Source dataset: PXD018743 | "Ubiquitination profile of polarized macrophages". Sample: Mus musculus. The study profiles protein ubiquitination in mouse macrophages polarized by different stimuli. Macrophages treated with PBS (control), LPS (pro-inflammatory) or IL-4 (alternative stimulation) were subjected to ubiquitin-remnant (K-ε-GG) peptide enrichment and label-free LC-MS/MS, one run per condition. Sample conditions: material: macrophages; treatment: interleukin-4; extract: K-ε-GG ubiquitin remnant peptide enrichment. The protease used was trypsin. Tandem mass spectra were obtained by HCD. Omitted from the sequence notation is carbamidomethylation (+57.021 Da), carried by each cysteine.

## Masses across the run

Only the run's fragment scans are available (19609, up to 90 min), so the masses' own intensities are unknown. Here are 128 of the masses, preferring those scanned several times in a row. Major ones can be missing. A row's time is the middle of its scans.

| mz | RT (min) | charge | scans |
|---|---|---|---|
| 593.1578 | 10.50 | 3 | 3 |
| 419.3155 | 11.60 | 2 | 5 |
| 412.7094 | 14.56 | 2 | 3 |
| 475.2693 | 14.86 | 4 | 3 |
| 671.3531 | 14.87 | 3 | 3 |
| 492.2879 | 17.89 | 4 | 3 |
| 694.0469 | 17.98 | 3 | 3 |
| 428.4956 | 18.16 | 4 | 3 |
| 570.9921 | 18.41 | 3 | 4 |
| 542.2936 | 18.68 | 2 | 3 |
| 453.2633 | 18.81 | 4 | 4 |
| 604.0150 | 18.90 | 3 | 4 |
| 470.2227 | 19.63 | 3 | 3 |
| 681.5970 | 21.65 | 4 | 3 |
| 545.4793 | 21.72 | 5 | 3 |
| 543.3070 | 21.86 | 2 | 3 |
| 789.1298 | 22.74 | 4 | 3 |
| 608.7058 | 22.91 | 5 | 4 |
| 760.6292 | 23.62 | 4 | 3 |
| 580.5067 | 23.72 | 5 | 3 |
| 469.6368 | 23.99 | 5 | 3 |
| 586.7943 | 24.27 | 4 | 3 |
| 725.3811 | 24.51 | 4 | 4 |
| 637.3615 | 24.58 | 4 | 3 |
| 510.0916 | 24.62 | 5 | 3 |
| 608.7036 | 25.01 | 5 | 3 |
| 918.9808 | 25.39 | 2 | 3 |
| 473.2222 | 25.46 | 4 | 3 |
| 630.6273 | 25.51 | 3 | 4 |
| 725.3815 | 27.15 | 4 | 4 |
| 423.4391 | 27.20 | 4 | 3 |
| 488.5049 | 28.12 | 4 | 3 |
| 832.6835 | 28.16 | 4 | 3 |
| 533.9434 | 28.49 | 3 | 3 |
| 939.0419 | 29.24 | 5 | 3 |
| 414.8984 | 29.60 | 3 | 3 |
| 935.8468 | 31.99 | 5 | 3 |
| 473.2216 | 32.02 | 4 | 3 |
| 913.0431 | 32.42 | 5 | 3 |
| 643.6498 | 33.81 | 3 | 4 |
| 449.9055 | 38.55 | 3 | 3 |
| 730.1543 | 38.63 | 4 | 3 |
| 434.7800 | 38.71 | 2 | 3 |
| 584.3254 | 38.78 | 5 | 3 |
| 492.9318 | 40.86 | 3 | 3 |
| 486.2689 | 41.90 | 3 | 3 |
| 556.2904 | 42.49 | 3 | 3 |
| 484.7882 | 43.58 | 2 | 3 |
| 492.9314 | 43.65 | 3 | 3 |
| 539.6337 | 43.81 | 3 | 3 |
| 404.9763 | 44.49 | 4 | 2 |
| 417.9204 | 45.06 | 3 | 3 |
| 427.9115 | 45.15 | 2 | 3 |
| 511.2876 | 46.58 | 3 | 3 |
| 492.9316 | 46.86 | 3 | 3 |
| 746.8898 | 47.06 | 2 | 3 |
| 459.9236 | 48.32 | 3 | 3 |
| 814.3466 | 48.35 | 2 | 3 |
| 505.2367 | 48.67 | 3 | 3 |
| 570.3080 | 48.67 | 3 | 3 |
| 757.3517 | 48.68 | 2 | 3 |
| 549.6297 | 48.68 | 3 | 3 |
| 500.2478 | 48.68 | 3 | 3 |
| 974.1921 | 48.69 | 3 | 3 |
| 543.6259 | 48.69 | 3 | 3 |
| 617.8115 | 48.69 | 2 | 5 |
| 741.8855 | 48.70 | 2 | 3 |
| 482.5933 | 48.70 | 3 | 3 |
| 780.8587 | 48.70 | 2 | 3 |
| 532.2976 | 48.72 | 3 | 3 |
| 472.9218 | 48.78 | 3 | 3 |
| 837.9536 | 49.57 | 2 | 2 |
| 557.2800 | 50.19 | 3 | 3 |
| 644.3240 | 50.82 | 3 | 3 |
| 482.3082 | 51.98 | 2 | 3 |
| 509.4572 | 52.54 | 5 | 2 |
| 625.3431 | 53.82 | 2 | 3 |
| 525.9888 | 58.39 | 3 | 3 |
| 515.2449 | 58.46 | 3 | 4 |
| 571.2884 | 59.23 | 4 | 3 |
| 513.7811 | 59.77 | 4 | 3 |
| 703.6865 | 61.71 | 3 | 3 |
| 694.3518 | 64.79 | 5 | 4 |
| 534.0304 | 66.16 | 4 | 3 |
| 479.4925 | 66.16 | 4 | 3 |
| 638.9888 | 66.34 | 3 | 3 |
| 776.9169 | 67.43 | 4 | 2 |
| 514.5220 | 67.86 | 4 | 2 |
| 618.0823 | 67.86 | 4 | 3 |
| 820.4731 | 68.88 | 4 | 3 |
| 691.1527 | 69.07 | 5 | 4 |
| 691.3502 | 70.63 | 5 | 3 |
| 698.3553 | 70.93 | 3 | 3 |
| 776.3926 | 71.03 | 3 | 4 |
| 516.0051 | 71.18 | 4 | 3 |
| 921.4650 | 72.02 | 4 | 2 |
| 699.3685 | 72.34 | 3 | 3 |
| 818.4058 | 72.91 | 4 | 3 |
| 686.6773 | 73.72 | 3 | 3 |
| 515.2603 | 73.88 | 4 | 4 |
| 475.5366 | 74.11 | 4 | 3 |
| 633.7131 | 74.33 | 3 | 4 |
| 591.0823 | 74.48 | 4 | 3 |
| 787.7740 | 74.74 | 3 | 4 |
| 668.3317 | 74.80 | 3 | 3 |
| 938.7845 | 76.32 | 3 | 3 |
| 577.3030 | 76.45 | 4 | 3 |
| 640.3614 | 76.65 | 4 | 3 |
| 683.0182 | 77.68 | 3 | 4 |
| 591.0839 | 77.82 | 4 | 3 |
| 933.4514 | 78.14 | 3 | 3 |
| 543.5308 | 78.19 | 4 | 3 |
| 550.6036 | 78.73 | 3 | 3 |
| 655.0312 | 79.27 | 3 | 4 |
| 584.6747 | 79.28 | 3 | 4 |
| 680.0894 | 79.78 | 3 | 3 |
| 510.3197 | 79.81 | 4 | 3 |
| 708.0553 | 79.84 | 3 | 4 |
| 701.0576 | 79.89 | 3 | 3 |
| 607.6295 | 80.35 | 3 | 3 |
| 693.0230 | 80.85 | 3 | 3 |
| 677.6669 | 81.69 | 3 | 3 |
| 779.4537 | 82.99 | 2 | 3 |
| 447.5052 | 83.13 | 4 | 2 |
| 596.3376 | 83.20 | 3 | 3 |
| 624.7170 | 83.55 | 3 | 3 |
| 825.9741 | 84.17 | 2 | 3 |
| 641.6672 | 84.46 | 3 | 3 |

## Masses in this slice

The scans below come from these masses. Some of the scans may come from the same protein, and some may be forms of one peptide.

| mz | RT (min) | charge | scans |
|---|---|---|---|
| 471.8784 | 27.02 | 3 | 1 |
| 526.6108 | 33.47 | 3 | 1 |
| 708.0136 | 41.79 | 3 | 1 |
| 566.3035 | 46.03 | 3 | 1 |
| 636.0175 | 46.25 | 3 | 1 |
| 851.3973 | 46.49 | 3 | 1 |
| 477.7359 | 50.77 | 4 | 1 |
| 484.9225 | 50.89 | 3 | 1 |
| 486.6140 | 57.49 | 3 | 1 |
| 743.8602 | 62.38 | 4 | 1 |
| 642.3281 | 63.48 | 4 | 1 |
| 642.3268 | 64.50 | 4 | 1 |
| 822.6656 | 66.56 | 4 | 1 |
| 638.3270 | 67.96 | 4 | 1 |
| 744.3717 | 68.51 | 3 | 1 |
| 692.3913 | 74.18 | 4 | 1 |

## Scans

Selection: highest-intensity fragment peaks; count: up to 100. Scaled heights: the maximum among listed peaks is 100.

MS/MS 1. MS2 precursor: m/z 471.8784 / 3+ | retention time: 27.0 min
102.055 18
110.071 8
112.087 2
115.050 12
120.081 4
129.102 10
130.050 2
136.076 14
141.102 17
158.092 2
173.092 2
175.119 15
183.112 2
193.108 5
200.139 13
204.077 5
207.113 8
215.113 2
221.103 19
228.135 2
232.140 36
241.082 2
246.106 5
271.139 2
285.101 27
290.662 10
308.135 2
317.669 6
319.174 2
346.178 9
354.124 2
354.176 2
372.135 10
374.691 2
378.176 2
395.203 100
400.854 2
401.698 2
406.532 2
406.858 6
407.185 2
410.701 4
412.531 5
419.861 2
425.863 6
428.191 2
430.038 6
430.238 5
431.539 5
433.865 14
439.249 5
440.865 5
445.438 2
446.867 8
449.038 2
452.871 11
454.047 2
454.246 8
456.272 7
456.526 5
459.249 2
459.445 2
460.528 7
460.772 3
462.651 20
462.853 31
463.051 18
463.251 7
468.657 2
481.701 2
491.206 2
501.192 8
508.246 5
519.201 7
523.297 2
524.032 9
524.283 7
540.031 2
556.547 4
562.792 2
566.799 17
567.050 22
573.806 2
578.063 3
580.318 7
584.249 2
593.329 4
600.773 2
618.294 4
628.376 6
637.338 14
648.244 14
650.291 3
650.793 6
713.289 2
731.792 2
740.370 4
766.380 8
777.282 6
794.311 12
Ranking: unknown

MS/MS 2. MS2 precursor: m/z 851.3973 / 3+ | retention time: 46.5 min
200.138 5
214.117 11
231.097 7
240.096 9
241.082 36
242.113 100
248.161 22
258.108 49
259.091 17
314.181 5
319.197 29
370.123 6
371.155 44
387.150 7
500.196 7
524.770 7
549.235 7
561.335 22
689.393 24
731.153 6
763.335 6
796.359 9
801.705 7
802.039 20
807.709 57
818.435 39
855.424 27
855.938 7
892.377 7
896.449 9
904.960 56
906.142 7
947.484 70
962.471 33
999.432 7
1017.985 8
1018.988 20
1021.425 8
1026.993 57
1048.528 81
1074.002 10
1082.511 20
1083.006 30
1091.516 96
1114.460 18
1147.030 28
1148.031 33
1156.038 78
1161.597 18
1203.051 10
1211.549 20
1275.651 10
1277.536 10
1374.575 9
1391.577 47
Ranking:
1. (+42.01)-AQEEEDVRDYNLTEEQK(+114.04)ATK	very strong
Peak assignments: a_2 214.117, int(TE) 231.097, int(QE-H2O) 240.096, int(EE-H2O) 241.082, b_2 242.113, y_2 248.161, int(QE) 258.108, int(EE) 259.091, int(K(+114.04)A) 314.181, y_3 319.197, b_3 371.155, int(QEE) 387.150, b_4 500.196, y_8^2+ 524.770, y_4 561.335, y_5 689.393, y_6 818.435, y_13^2+ 855.424, y_14-NH3^2+ 896.449, y_14^2+ 904.960, y_7 947.484, y_15^2+ 962.471, b_8 999.432, y_16-H2O^2+ 1017.985, y_16^2+ 1026.993, y_8 1048.528, y_17-H2O^2+ 1082.511, y_17-NH3^2+ 1083.006, y_17^2+ 1091.516, b_9 1114.460, y_18-H2O^2+ 1147.030, y_18^2+ 1156.038, y_9 1161.597, y_19-NH3^2+ 1211.549, y_10 1275.651, b_10 1277.536, b_11 1391.577

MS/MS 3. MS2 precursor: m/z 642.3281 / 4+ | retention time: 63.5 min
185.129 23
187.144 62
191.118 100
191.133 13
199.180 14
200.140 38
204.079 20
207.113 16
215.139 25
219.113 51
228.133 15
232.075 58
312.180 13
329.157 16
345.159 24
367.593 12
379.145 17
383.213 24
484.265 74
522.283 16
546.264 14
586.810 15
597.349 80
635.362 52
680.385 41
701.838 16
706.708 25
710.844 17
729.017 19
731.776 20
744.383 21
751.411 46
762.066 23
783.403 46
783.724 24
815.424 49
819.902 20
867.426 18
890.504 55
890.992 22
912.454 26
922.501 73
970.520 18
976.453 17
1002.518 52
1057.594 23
Ranking:
1. FACAICPHRPVLDTLAM(+15.99)LTAHR	very strong
Peak assignments: int(AI) 185.129, int(TL-CO) 187.144, a_2 191.118, int(AC-CO) 204.079, int(TL) 215.139, b_2 219.113, int(AC) 232.075, y_2 312.180, int(CAI) 345.159, b_3 379.145, y_3 383.213, y_4 484.265, y_5 597.349, y_6-CH4SO 680.385, y_6 744.383, y_20^3+ 783.403, y_7 815.424, b_14^2+ 819.902, b_15-H2O^2+ 867.426, y_16-CH4SO^2+ 890.504, y_16^2+ 922.501, y_17-CH4SO^2+ 970.520, y_17^2+ 1002.518

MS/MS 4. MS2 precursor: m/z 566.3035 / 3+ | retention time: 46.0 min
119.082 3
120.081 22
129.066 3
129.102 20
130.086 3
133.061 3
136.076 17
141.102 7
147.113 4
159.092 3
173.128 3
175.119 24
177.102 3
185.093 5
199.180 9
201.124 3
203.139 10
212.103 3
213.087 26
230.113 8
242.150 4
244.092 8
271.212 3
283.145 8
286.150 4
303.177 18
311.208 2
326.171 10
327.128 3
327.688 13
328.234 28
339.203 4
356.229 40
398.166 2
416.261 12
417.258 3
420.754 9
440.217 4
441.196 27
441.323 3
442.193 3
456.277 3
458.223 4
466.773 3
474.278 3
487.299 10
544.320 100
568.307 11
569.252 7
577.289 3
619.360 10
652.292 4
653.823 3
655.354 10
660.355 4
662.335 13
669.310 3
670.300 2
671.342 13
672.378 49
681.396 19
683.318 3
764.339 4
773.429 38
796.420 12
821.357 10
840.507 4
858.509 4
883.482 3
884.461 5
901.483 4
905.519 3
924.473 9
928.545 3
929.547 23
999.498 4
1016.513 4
Ranking:
1. K(+114.04)LPDLDQTQGALQR	very strong
Peak assignments: int(GA) 129.066, y_1 175.119, int(PD-CO) 185.093, int(QT-H2O) 212.103, int(PD) 213.087, int(QT) 230.113, int(LQ) 242.150, int(DQ) 244.092, y_2-NH3 286.150, y_2 303.177, int(LPD) 326.171, a_2 328.234, b_2-NH3 339.203, b_2 356.229, y_3 416.261, int(PDLD) 441.196, int(LDQT) 458.223, y_4 487.299, y_5 544.320, b_4 568.307, b_9^2+ 577.289, y_6-NH3 655.354, y_12-H2O^2+ 662.335, int(PDLDQT) 670.300, y_12^2+ 671.342, y_6 672.378, b_5 681.396, y_7 773.429, b_6 796.420, y_8-H2O 883.482, y_8-NH3 884.461, y_8 901.483, b_7 924.473, y_9 1016.513

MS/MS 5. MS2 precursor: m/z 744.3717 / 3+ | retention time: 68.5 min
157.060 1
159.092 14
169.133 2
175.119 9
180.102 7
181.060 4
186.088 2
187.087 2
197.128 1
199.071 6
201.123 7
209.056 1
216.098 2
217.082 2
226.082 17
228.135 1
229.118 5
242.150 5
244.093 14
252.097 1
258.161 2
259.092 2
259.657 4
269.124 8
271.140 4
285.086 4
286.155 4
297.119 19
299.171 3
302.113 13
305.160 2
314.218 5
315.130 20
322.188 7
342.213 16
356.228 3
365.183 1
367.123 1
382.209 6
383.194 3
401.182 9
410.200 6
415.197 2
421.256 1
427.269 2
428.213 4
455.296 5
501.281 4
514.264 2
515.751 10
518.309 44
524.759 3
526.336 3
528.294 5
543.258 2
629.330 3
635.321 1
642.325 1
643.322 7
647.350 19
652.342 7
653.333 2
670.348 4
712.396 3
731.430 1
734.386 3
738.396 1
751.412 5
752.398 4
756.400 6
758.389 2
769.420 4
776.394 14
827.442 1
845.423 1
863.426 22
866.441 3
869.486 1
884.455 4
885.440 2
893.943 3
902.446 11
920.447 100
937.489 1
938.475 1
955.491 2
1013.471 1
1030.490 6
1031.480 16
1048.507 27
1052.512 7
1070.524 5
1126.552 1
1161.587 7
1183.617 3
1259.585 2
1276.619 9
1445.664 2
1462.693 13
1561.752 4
Ranking:
1. ENALK(+114.04)VWDLQGSEEPVFR	very strong
Peak assignments: imm. W 159.092, int(PV-CO) 169.133, y_1 175.119, int(NA) 186.088, int(PV) 197.128, int(SE-H2O) 199.071, int(DL-CO) 201.123, a_2 216.098, int(SE) 217.082, b_2-H2O 226.082, int(DL) 229.118, int(LQ) 242.150, b_2 244.093, int(VW-CO) 258.161, int(EE) 259.092, y_4^2+ 259.657, int(VW) 286.155, b_3-H2O 297.119, int(NAL) 299.171, int(WD) 302.113, y_2-NH3 305.160, int(K(+114.04)V-CO) 314.218, b_3 315.130, y_2 322.188, int(K(+114.04)V) 342.213, int(LK(+114.04)) 356.228, int(VWD) 401.182, b_4-H2O 410.200, int(WDL) 415.197, y_3 421.256, int(ALK(+114.04)) 427.269, b_4 428.213, int(LK(+114.04)V) 455.296, y_4-NH3 501.281, int(VWDL) 514.264, y_9-H2O^2+ 515.751, y_4 518.309, y_9^2+ 524.759, int(ALK(+114.04)V) 526.336, int(K(+114.04)VW) 528.294, int(WDLQ) 543.258, int(K(+114.04)VWD) 643.322, y_5 647.350, b_5-H2O 652.342, b_5 670.348, b_6-H2O 751.412, b_6-NH3 752.398, y_6-H2O 758.389, b_6 769.420, y_6 776.394, y_7 863.426, y_14-NH3^2+ 893.943, y_14^2+ 902.446, y_8 920.447, b_7-H2O 937.489, b_7-NH3 938.475, b_7 955.491, y_9-H2O 1030.490, y_9-NH3 1031.480, y_9 1048.507, b_8-H2O 1052.512, b_8 1070.524, y_10 1161.587, b_9 1183.617, y_11-NH3 1259.585, y_11 1276.619, y_12-NH3 1445.664, y_12 1462.693, y_13 1561.752

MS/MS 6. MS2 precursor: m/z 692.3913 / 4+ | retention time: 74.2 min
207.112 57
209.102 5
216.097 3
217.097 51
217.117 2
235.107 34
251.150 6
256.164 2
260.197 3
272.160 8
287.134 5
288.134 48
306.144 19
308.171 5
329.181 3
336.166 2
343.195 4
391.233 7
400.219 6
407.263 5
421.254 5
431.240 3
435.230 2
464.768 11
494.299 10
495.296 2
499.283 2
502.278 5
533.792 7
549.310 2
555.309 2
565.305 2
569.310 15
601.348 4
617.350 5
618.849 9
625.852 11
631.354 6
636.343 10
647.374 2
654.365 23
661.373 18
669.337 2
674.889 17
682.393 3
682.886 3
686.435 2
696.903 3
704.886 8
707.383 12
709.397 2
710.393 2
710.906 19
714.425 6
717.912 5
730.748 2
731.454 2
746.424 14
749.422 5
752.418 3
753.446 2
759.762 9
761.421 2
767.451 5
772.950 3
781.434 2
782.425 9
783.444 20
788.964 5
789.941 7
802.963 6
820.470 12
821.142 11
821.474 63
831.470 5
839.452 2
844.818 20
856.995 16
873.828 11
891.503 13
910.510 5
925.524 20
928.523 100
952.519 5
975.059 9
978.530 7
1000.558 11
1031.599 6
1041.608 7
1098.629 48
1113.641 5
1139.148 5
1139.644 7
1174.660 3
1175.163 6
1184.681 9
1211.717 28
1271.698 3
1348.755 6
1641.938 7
Ranking:
1. FSALASQLVHAPPVHLGIPSLHSFIK	very strong
Peak assignments: a_2 207.112, int(HA) 209.102, int(SQ) 216.097, b_2-H2O 217.097, b_2 235.107, int(HL) 251.150, int(ALA) 256.164, y_2 260.197, int(SAL) 272.160, int(ASQ) 287.134, b_3-H2O 288.134, b_3 306.144, int(VHA) 308.171, int(SQL) 329.181, int(SALA) 343.195, int(LASQ) 400.219, y_3 407.263, int(LVHA) 421.254, int(PPVH) 431.240, y_8^2+ 464.768, y_4 494.299, int(PPVHLG) 601.348, y_17^3+ 617.350, y_5 631.354, int(PSLHSF) 669.337, y_12^2+ 674.889, y_20^3+ 730.748, y_21^3+ 759.762, y_14^2+ 772.950, y_22^3+ 783.444, y_23^3+ 821.142, y_15^2+ 821.474, y_7 831.470, y_24^3+ 844.818, y_16^2+ 856.995, y_25^3+ 873.828, y_8-H2O 910.510, y_17^2+ 925.524, y_8 928.523, y_18^2+ 975.059, y_19^2+ 1031.599, y_9 1041.608, y_10 1098.629, y_21^2+ 1139.148, y_21^2+ isotope 1139.644, y_22^2+ 1174.660, y_22^2+ isotope 1175.163, y_11 1211.717, y_15 1641.938

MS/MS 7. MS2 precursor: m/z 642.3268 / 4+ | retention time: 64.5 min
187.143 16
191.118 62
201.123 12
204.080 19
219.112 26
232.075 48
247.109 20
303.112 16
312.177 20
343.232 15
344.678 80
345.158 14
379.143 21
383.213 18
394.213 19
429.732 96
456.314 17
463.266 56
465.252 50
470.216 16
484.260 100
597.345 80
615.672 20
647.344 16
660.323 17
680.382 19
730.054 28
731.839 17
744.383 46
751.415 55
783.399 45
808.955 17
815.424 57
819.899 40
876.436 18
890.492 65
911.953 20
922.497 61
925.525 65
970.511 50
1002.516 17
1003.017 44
The same precursor as scan 3. The peaks in common include that scan's y_3, y_4, y_5, y_6, y_7, y_16^2+, y_17^2+ and y_20^3+.
Ranking:
1. FACAICPHRPVLDTLAM(+15.99)LTAHR	very strong
Peak assignments: a_2 191.118, int(AC-CO) 204.080, b_2 219.112, int(AC) 232.075, int(ACA) 303.112, y_2 312.177, int(CAI) 345.158, b_3 379.143, y_3 383.213, y_4 484.260, y_5 597.345, y_6-CH4SO 680.382, y_19^3+ 730.054, y_6 744.383, y_7-CH4SO 751.415, y_20^3+ 783.399, y_7 815.424, b_14^2+ 819.899, b_15^2+ 876.436, b_16^2+ 911.953, y_16^2+ 922.497, y_17-CH4SO^2+ 970.511, y_17^2+ 1002.516

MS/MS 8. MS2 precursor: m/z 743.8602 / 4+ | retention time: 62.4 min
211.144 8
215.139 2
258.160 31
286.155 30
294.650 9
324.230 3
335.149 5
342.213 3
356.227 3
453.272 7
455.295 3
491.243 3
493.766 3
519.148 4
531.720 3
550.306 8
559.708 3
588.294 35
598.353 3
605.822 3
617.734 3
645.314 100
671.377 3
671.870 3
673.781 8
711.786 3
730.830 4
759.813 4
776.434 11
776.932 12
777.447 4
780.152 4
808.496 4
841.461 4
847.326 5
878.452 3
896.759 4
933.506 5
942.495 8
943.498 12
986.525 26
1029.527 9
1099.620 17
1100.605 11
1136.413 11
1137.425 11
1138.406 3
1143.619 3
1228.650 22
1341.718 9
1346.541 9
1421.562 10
Ranking:
1. VWCENDKEASSDPLLELK(+114.04)VGPGVCR	strong
Peak assignments: int(PL) 211.144, a_2 258.160, b_2 286.155, y_5^2+ 294.650, int(PLL) 324.230, y_2 335.149, int(K(+114.04)V) 342.213, int(LK(+114.04)) 356.227, int(PLLE) 453.272, int(LK(+114.04)V) 455.295, y_4 491.243, y_8^2+ 493.766, int(CEND) 519.148, y_9^2+ 550.306, y_5 588.294, int(LELK(+114.04)) 598.353, y_10-H2O^2+ 605.822, y_6 645.314, y_11^2+ 671.377, b_13^2+ 759.813, y_13^2+ 776.434, y_13^2+ isotope 776.932, int(PLLELK(+114.04)) 808.496, y_8 986.525, y_9 1099.620, y_10 1228.650, y_11 1341.718, b_12 1421.562

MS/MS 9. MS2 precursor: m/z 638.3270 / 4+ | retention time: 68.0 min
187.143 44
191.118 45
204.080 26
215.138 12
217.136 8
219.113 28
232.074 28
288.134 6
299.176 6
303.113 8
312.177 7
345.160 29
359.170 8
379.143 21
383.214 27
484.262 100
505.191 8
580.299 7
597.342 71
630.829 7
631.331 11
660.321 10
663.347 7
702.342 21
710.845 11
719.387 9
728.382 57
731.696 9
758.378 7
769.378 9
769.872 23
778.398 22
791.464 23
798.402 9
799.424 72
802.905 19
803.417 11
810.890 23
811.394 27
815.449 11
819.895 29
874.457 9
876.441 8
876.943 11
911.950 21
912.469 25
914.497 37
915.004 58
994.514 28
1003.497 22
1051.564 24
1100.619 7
Relative to scan 7, the neutral mass is about 16.00 Da lighter. The peaks in common include that scan's b_3, b_14^2+, b_15^2+, b_16^2+, y_2, y_3, y_4 and y_5. Shifted by that mass, divided by the ion's charge: that scan's y_6 to 728.382, y_7 to 799.424, y_16^2+ to 914.497, y_17^2+ to 994.514.
Ranking:
1. FACAICPHRPVLDTLAMLTAHR	very strong
Peak assignments: int(TL-CO) 187.143, a_2 191.118, int(AC-CO) 204.080, int(TL) 215.138, b_2 219.113, int(AC) 232.074, y_5^2+ 299.176, int(ACA) 303.113, y_2 312.177, int(CAI) 345.160, b_3 379.143, y_3 383.214, y_4 484.262, int(CAIC) 505.191, y_5 597.342, y_17^3+ 663.347, y_13^2+ 719.387, y_6 728.382, b_13^2+ 769.378, y_7 799.424, b_14-H2O^2+ 810.890, b_14-H2O^2+ isotope 811.394, b_14^2+ 819.895, b_15^2+ 876.441, b_15^2+ isotope 876.943, b_16^2+ 911.950, y_16^2+ 914.497, y_16^2+ isotope 915.004, y_17^2+ 994.514

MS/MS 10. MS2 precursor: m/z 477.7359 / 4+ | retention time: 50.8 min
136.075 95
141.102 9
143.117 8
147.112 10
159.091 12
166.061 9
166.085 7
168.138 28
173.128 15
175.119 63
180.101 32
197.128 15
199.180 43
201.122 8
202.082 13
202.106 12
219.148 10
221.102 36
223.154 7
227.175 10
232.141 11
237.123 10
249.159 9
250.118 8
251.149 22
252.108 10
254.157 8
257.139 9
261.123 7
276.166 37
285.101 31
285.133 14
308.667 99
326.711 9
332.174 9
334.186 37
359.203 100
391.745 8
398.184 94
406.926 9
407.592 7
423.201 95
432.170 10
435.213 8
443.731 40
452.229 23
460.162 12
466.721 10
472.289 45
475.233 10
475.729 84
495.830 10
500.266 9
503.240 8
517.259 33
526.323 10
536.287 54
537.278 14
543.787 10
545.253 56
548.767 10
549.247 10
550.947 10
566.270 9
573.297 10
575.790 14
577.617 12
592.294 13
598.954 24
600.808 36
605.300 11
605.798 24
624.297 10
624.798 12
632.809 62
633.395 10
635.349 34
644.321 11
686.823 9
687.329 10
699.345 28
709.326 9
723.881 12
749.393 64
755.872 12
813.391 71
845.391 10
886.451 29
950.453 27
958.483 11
Ranking:
1. LM(+15.99)HFVNSLHNYIM(+15.99)TR	very strong
Peak assignments: imm. Y 136.075, int(SL-CO) 173.128, y_1 175.119, b_2-CH4SO 197.128, int(SL) 201.122, int(NS) 202.082, int(LH-CO) 223.154, int(LH) 251.149, int(HN) 252.108, int(HF-CO) 257.139, b_2 261.123, y_2 276.166, int(M(+15.99)H) 285.101, int(HF) 285.133, b_3-CH4SO 334.186, y_3-CH4SO 359.203, b_3 398.184, y_3 423.201, int(M(+15.99)HF) 432.170, y_7-CH4SO^2+ 443.731, y_7-H2O^2+ 466.721, y_4-CH4SO 472.289, y_7^2+ 475.729, a_4 517.259, y_4 536.287, y_9-CH4SO^2+ 543.787, b_4 545.253, y_9^2+ 575.790, y_14^3+ 598.954, y_10-CH4SO^2+ 600.808, b_10^2+ 605.300, y_10-NH3^2+ 624.297, y_10-NH3^2+ isotope 624.798, y_10^2+ 632.809, y_5-CH4SO 635.349, b_5 644.321, b_11^2+ 686.823, b_11^2+ isotope 687.329, y_5 699.345, y_12-CH4SO^2+ 723.881, y_6-CH4SO 749.393, y_12^2+ 755.872, y_6 813.391, b_7 845.391, y_7-CH4SO 886.451, y_7 950.453, b_8 958.483

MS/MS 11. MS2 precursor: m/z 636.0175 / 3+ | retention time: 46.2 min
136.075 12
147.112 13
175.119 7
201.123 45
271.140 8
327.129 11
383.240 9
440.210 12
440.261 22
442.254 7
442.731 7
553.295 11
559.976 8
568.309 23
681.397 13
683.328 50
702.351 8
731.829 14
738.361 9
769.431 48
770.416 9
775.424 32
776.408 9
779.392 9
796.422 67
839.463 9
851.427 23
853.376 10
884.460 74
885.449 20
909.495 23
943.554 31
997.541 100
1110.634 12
Ranking:
1. DIKPDNLLLDSK(+114.04)GHVK	very strong
Peak assignments: y_1 147.112, a_2 201.123, int(PDN) 327.129, y_3 383.240, y_4 440.261, y_7^2+ 442.731, int(PDNLL) 553.295, y_14^3+ 559.976, b_6 683.328, y_6 769.431, y_13^2+ 775.424, b_7-NH3 779.392, b_7 796.422, y_14^2+ 839.463, y_7 884.460, b_8 909.495, y_8 997.541, y_9 1110.634

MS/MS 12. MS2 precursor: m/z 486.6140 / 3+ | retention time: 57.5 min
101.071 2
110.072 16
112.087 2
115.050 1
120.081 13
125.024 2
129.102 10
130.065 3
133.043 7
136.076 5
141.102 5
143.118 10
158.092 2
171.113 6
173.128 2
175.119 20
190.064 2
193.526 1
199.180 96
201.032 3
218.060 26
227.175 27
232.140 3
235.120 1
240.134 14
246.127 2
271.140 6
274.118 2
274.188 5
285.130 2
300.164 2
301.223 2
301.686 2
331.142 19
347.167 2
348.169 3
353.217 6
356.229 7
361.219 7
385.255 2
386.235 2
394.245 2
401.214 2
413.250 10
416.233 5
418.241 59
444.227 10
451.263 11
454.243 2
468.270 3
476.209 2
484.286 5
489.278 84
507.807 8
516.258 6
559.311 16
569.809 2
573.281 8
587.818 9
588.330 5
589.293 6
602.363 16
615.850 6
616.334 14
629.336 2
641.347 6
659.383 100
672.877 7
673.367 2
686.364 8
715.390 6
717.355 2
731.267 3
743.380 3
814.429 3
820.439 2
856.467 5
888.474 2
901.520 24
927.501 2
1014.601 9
Ranking:
1. LLGCLK(+114.04)GLAGSVR	very strong
Peak assignments: imm. R-NH3 112.087, imm. C(cam) 133.043, int(LG-CO) 143.118, y_1-NH3 158.092, int(LG) 171.113, y_1 175.119, int(GC-CO) 190.064, a_2 199.180, int(GC) 218.060, b_2 227.175, y_2 274.188, int(K(+114.04)G) 300.164, y_6^2+ 301.686, int(LGC) 331.142, int(LK(+114.04)) 356.229, y_3 361.219, y_4-NH3 401.214, int(LK(+114.04)G) 413.250, a_4 416.233, y_4 418.241, b_4 444.227, y_8^2+ 451.263, int(K(+114.04)GLA) 484.286, y_5 489.278, y_9^2+ 507.807, int(CLK(+114.04)) 516.258, int(GCLK(+114.04)) 573.281, y_10^2+ 587.818, y_6 602.363, y_11^2+ 616.334, y_7 659.383, y_12^2+ 672.877, b_7 856.467, y_8 901.520, y_9 1014.601

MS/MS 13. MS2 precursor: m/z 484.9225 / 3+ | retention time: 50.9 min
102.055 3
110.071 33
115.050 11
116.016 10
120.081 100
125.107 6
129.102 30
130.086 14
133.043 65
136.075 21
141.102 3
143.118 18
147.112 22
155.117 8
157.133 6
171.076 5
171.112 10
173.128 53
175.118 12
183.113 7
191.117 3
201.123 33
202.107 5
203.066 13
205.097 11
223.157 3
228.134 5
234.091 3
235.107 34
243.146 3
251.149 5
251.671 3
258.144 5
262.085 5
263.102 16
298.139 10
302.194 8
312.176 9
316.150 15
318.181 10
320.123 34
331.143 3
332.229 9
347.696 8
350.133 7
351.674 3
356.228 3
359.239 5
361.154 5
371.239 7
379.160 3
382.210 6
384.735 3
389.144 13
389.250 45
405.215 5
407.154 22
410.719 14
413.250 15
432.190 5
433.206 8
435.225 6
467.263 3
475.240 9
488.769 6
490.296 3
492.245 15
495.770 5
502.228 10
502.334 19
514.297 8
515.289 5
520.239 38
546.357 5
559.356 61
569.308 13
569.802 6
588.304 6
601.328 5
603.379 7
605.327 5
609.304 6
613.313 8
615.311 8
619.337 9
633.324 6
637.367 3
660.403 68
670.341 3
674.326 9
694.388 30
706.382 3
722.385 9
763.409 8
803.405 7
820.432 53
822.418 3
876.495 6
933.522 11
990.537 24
Ranking:
1. LSDFGLCTGLK(+114.04)K	very strong
Peak assignments: imm. F 120.081, y_1-H2O 129.102, y_1-NH3 130.086, imm. C(cam) 133.043, int(GL-CO) 143.118, y_1 147.112, int(GL) 171.112, a_2 173.128, b_2-H2O 183.113, b_2 201.123, int(SD) 203.066, int(FG) 205.097, int(CT-CO) 234.091, int(DF-CO) 235.107, y_3^2+ 251.671, int(CT) 262.085, int(DF) 263.102, b_3-H2O 298.139, b_3 316.150, int(FGL) 318.181, int(DFG) 320.123, int(GLC) 331.143, int(SDF) 350.133, int(LK(+114.04)) 356.228, y_2-H2O 371.239, y_2 389.250, int(SDFG) 407.154, y_6^2+ 410.719, int(GLK(+114.04)) 413.250, int(GLCT) 432.190, int(DFGL) 433.206, y_7^2+ 467.263, a_5 492.245, y_8^2+ 495.770, b_5-H2O 502.228, y_3 502.334, int(TGLK(+114.04)) 514.297, b_5 520.239, y_4 559.356, y_9^2+ 569.308, a_6 605.327, b_6-H2O 615.311, b_6 633.324, y_5 660.403, y_11^2+ 670.341, y_6-NH3 803.405, y_6 820.432, y_7 933.522, y_8 990.537

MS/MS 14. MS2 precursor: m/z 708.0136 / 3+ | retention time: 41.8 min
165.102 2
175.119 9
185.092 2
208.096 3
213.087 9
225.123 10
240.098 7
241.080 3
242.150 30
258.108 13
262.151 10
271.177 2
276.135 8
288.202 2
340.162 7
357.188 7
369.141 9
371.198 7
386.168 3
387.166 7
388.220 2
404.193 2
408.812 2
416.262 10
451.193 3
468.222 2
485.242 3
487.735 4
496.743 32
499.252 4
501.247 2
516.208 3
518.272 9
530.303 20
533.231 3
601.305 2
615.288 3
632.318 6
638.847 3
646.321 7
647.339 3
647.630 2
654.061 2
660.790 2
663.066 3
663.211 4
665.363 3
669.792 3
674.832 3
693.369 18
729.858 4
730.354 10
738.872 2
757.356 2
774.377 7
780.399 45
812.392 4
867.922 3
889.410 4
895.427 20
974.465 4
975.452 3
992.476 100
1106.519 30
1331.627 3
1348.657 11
Ranking:
1. IQEQFQK(+114.04)NPDSYNGAIR	very strong
Peak assignments: y_1 175.119, int(PD-CO) 185.092, int(PD) 213.087, b_2-NH3 225.123, int(QE-H2O) 240.098, b_2 242.150, int(QE) 258.108, y_2-NH3 271.177, int(QF) 276.135, y_2 288.202, int(K(+114.04)N) 357.188, int(QEQ) 386.168, int(QFQ) 404.193, y_4 416.262, y_9-H2O^2+ 487.735, y_9^2+ 496.743, b_4 499.252, int(FQK(+114.04)) 518.272, y_5 530.303, int(QEQF) 533.231, int(FQK(+114.04)N) 632.318, b_5 646.321, y_11^2+ 674.832, y_6 693.369, y_12-H2O^2+ 729.858, y_12-NH3^2+ 730.354, b_6-NH3 757.356, b_6 774.377, y_7 780.399, y_13^2+ 812.392, y_14-NH3^2+ 867.922, y_8 895.427, b_16^2+ 974.465, y_9-NH3 975.452, y_9 992.476, y_10 1106.519, y_11-NH3 1331.627, y_11 1348.657

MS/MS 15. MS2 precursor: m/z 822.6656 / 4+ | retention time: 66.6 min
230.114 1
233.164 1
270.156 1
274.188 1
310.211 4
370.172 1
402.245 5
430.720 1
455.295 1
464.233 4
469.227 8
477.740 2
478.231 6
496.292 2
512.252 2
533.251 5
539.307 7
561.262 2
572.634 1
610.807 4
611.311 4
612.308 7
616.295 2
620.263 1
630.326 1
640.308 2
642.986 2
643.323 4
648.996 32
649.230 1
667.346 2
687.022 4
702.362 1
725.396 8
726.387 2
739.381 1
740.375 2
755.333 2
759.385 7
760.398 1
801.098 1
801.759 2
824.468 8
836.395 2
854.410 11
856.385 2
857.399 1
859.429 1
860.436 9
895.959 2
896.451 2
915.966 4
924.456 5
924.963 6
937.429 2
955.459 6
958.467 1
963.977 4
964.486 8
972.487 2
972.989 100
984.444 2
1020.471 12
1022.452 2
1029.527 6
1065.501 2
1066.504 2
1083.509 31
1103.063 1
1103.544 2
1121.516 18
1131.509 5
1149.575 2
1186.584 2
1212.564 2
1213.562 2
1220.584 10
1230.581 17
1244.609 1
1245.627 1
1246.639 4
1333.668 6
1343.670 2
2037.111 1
Ranking:
1. VPIWDQDTQFLPGSQK(+114.04)LVTCTGYHQVR	very strong
Peak assignments: int(TQ) 230.114, y_4^2+ 270.156, y_2 274.188, b_3 310.211, int(PGSQ) 370.172, y_3 402.245, y_7^2+ 430.720, int(K(+114.04)LV) 455.295, b_4 496.292, int(PIWD) 512.252, y_4 539.307, y_9^2+ 561.262, y_10^2+ 610.807, b_5 611.311, int(PGSQK(+114.04)) 612.308, int(PIWDQ) 640.308, y_16^3+ 648.996, y_11^2+ 667.346, y_5 702.362, int(PGSQK(+114.04)L) 725.396, b_6 739.381, int(PIWDQD) 755.333, y_6 759.385, b_7-H2O 836.395, b_7 854.410, y_7 860.436, y_14^2+ 895.959, y_15-NH3^2+ 915.966, y_15^2+ 924.456, y_15^2+ isotope 924.963, b_8-H2O 937.429, b_8 955.459, y_16-H2O^2+ 963.977, y_16-NH3^2+ 964.486, y_16^2+ 972.989, y_8 1020.471, y_17^2+ 1029.527, b_9-H2O 1065.501, b_9-NH3 1066.504, b_9 1083.509, y_18^2+ 1103.063, y_9 1121.516, b_10-H2O 1212.564, b_10-NH3 1213.562, y_10 1220.584, b_10 1230.581, y_11 1333.668, b_11 1343.670

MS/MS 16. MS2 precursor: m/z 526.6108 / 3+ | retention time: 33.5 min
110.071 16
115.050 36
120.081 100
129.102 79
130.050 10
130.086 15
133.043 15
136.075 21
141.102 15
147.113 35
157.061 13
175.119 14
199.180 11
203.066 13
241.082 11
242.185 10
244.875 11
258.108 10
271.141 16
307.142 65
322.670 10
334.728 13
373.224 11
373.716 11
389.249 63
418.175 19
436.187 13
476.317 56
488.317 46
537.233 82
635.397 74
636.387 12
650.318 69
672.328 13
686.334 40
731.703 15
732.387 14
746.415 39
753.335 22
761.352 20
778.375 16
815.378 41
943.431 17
Ranking:
1. KLEEEGEQFVK(+114.04)K	very strong
Peak assignments: imm. F 120.081, y_1-H2O 129.102, y_1-NH3 130.086, y_1 147.113, b_2 242.185, int(EQ) 258.108, y_5-NH3^2+ 373.716, y_2 389.249, y_3 488.317, b_6 686.334, y_5-NH3 746.415, b_7 815.378, b_8 943.431

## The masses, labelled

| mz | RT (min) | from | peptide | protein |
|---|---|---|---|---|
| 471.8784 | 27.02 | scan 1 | unassigned | - |
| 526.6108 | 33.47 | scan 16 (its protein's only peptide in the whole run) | KLEEEGEQFVK(+114.04)K | Scp2 (rests on one peptide) |
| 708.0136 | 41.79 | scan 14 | IQEQFQK(+114.04)NPDSYNGAIR | Nudcd3 |
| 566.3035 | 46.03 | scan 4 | K(+114.04)LPDLDQTQGALQR | Wdr74 |
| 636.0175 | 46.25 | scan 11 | DIKPDNLLLDSK(+114.04)GHVK | Stk38 |
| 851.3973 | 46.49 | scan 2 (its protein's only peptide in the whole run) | (+42.01)-AQEEEDVRDYNLTEEQK(+114.04)ATK | Zbtb8os (rests on one peptide) |
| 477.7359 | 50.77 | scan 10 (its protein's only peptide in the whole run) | LM(+15.99)HFVNSLHNYIM(+15.99)TR | Tubgcp5 (rests on one peptide) |
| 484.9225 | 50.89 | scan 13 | LSDFGLCTGLK(+114.04)K | Stk38 (or a close relative) |
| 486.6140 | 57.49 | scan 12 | LLGCLK(+114.04)GLAGSVR | Wdr74 |
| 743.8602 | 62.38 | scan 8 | VWCENDKEASSDPLLELK(+114.04)VGPGVCR | Wdr74 |
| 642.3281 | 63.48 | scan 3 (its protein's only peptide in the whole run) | FACAICPHRPVLDTLAM(+15.99)LTAHR | Scnm1 (rests on one peptide) |
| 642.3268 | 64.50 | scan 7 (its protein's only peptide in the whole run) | FACAICPHRPVLDTLAM(+15.99)LTAHR | Scnm1 (rests on one peptide) |
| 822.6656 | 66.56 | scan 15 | VPIWDQDTQFLPGSQK(+114.04)LVTCTGYHQVR | Wdr74 |
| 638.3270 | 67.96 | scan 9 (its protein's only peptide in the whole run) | FACAICPHRPVLDTLAMLTAHR | Scnm1 (rests on one peptide) |
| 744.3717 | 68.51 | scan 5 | ENALK(+114.04)VWDLQGSEEPVFR | Wdr74 |
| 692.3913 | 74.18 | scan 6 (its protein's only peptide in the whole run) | FSALASQLVHAPPVHLGIPSLHSFIK | Kif20a (rests on one peptide) |

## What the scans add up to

- Scans 4, 5, 8, 12 and 15: 5 peptides of WD repeat-containing protein 74 (Wdr74, Q8VCG3). These scans cover residues 111-135, 152-169, 182-208, 261-273 and 359-372 of its 384 residues.
- Scans 11 and 13: 2 peptides of Serine/threonine-protein kinase 38 (Stk38, Q91VJ4). These scans cover residues 212-239 of its 465 residues. 1 of the peptides could also come from a close relative.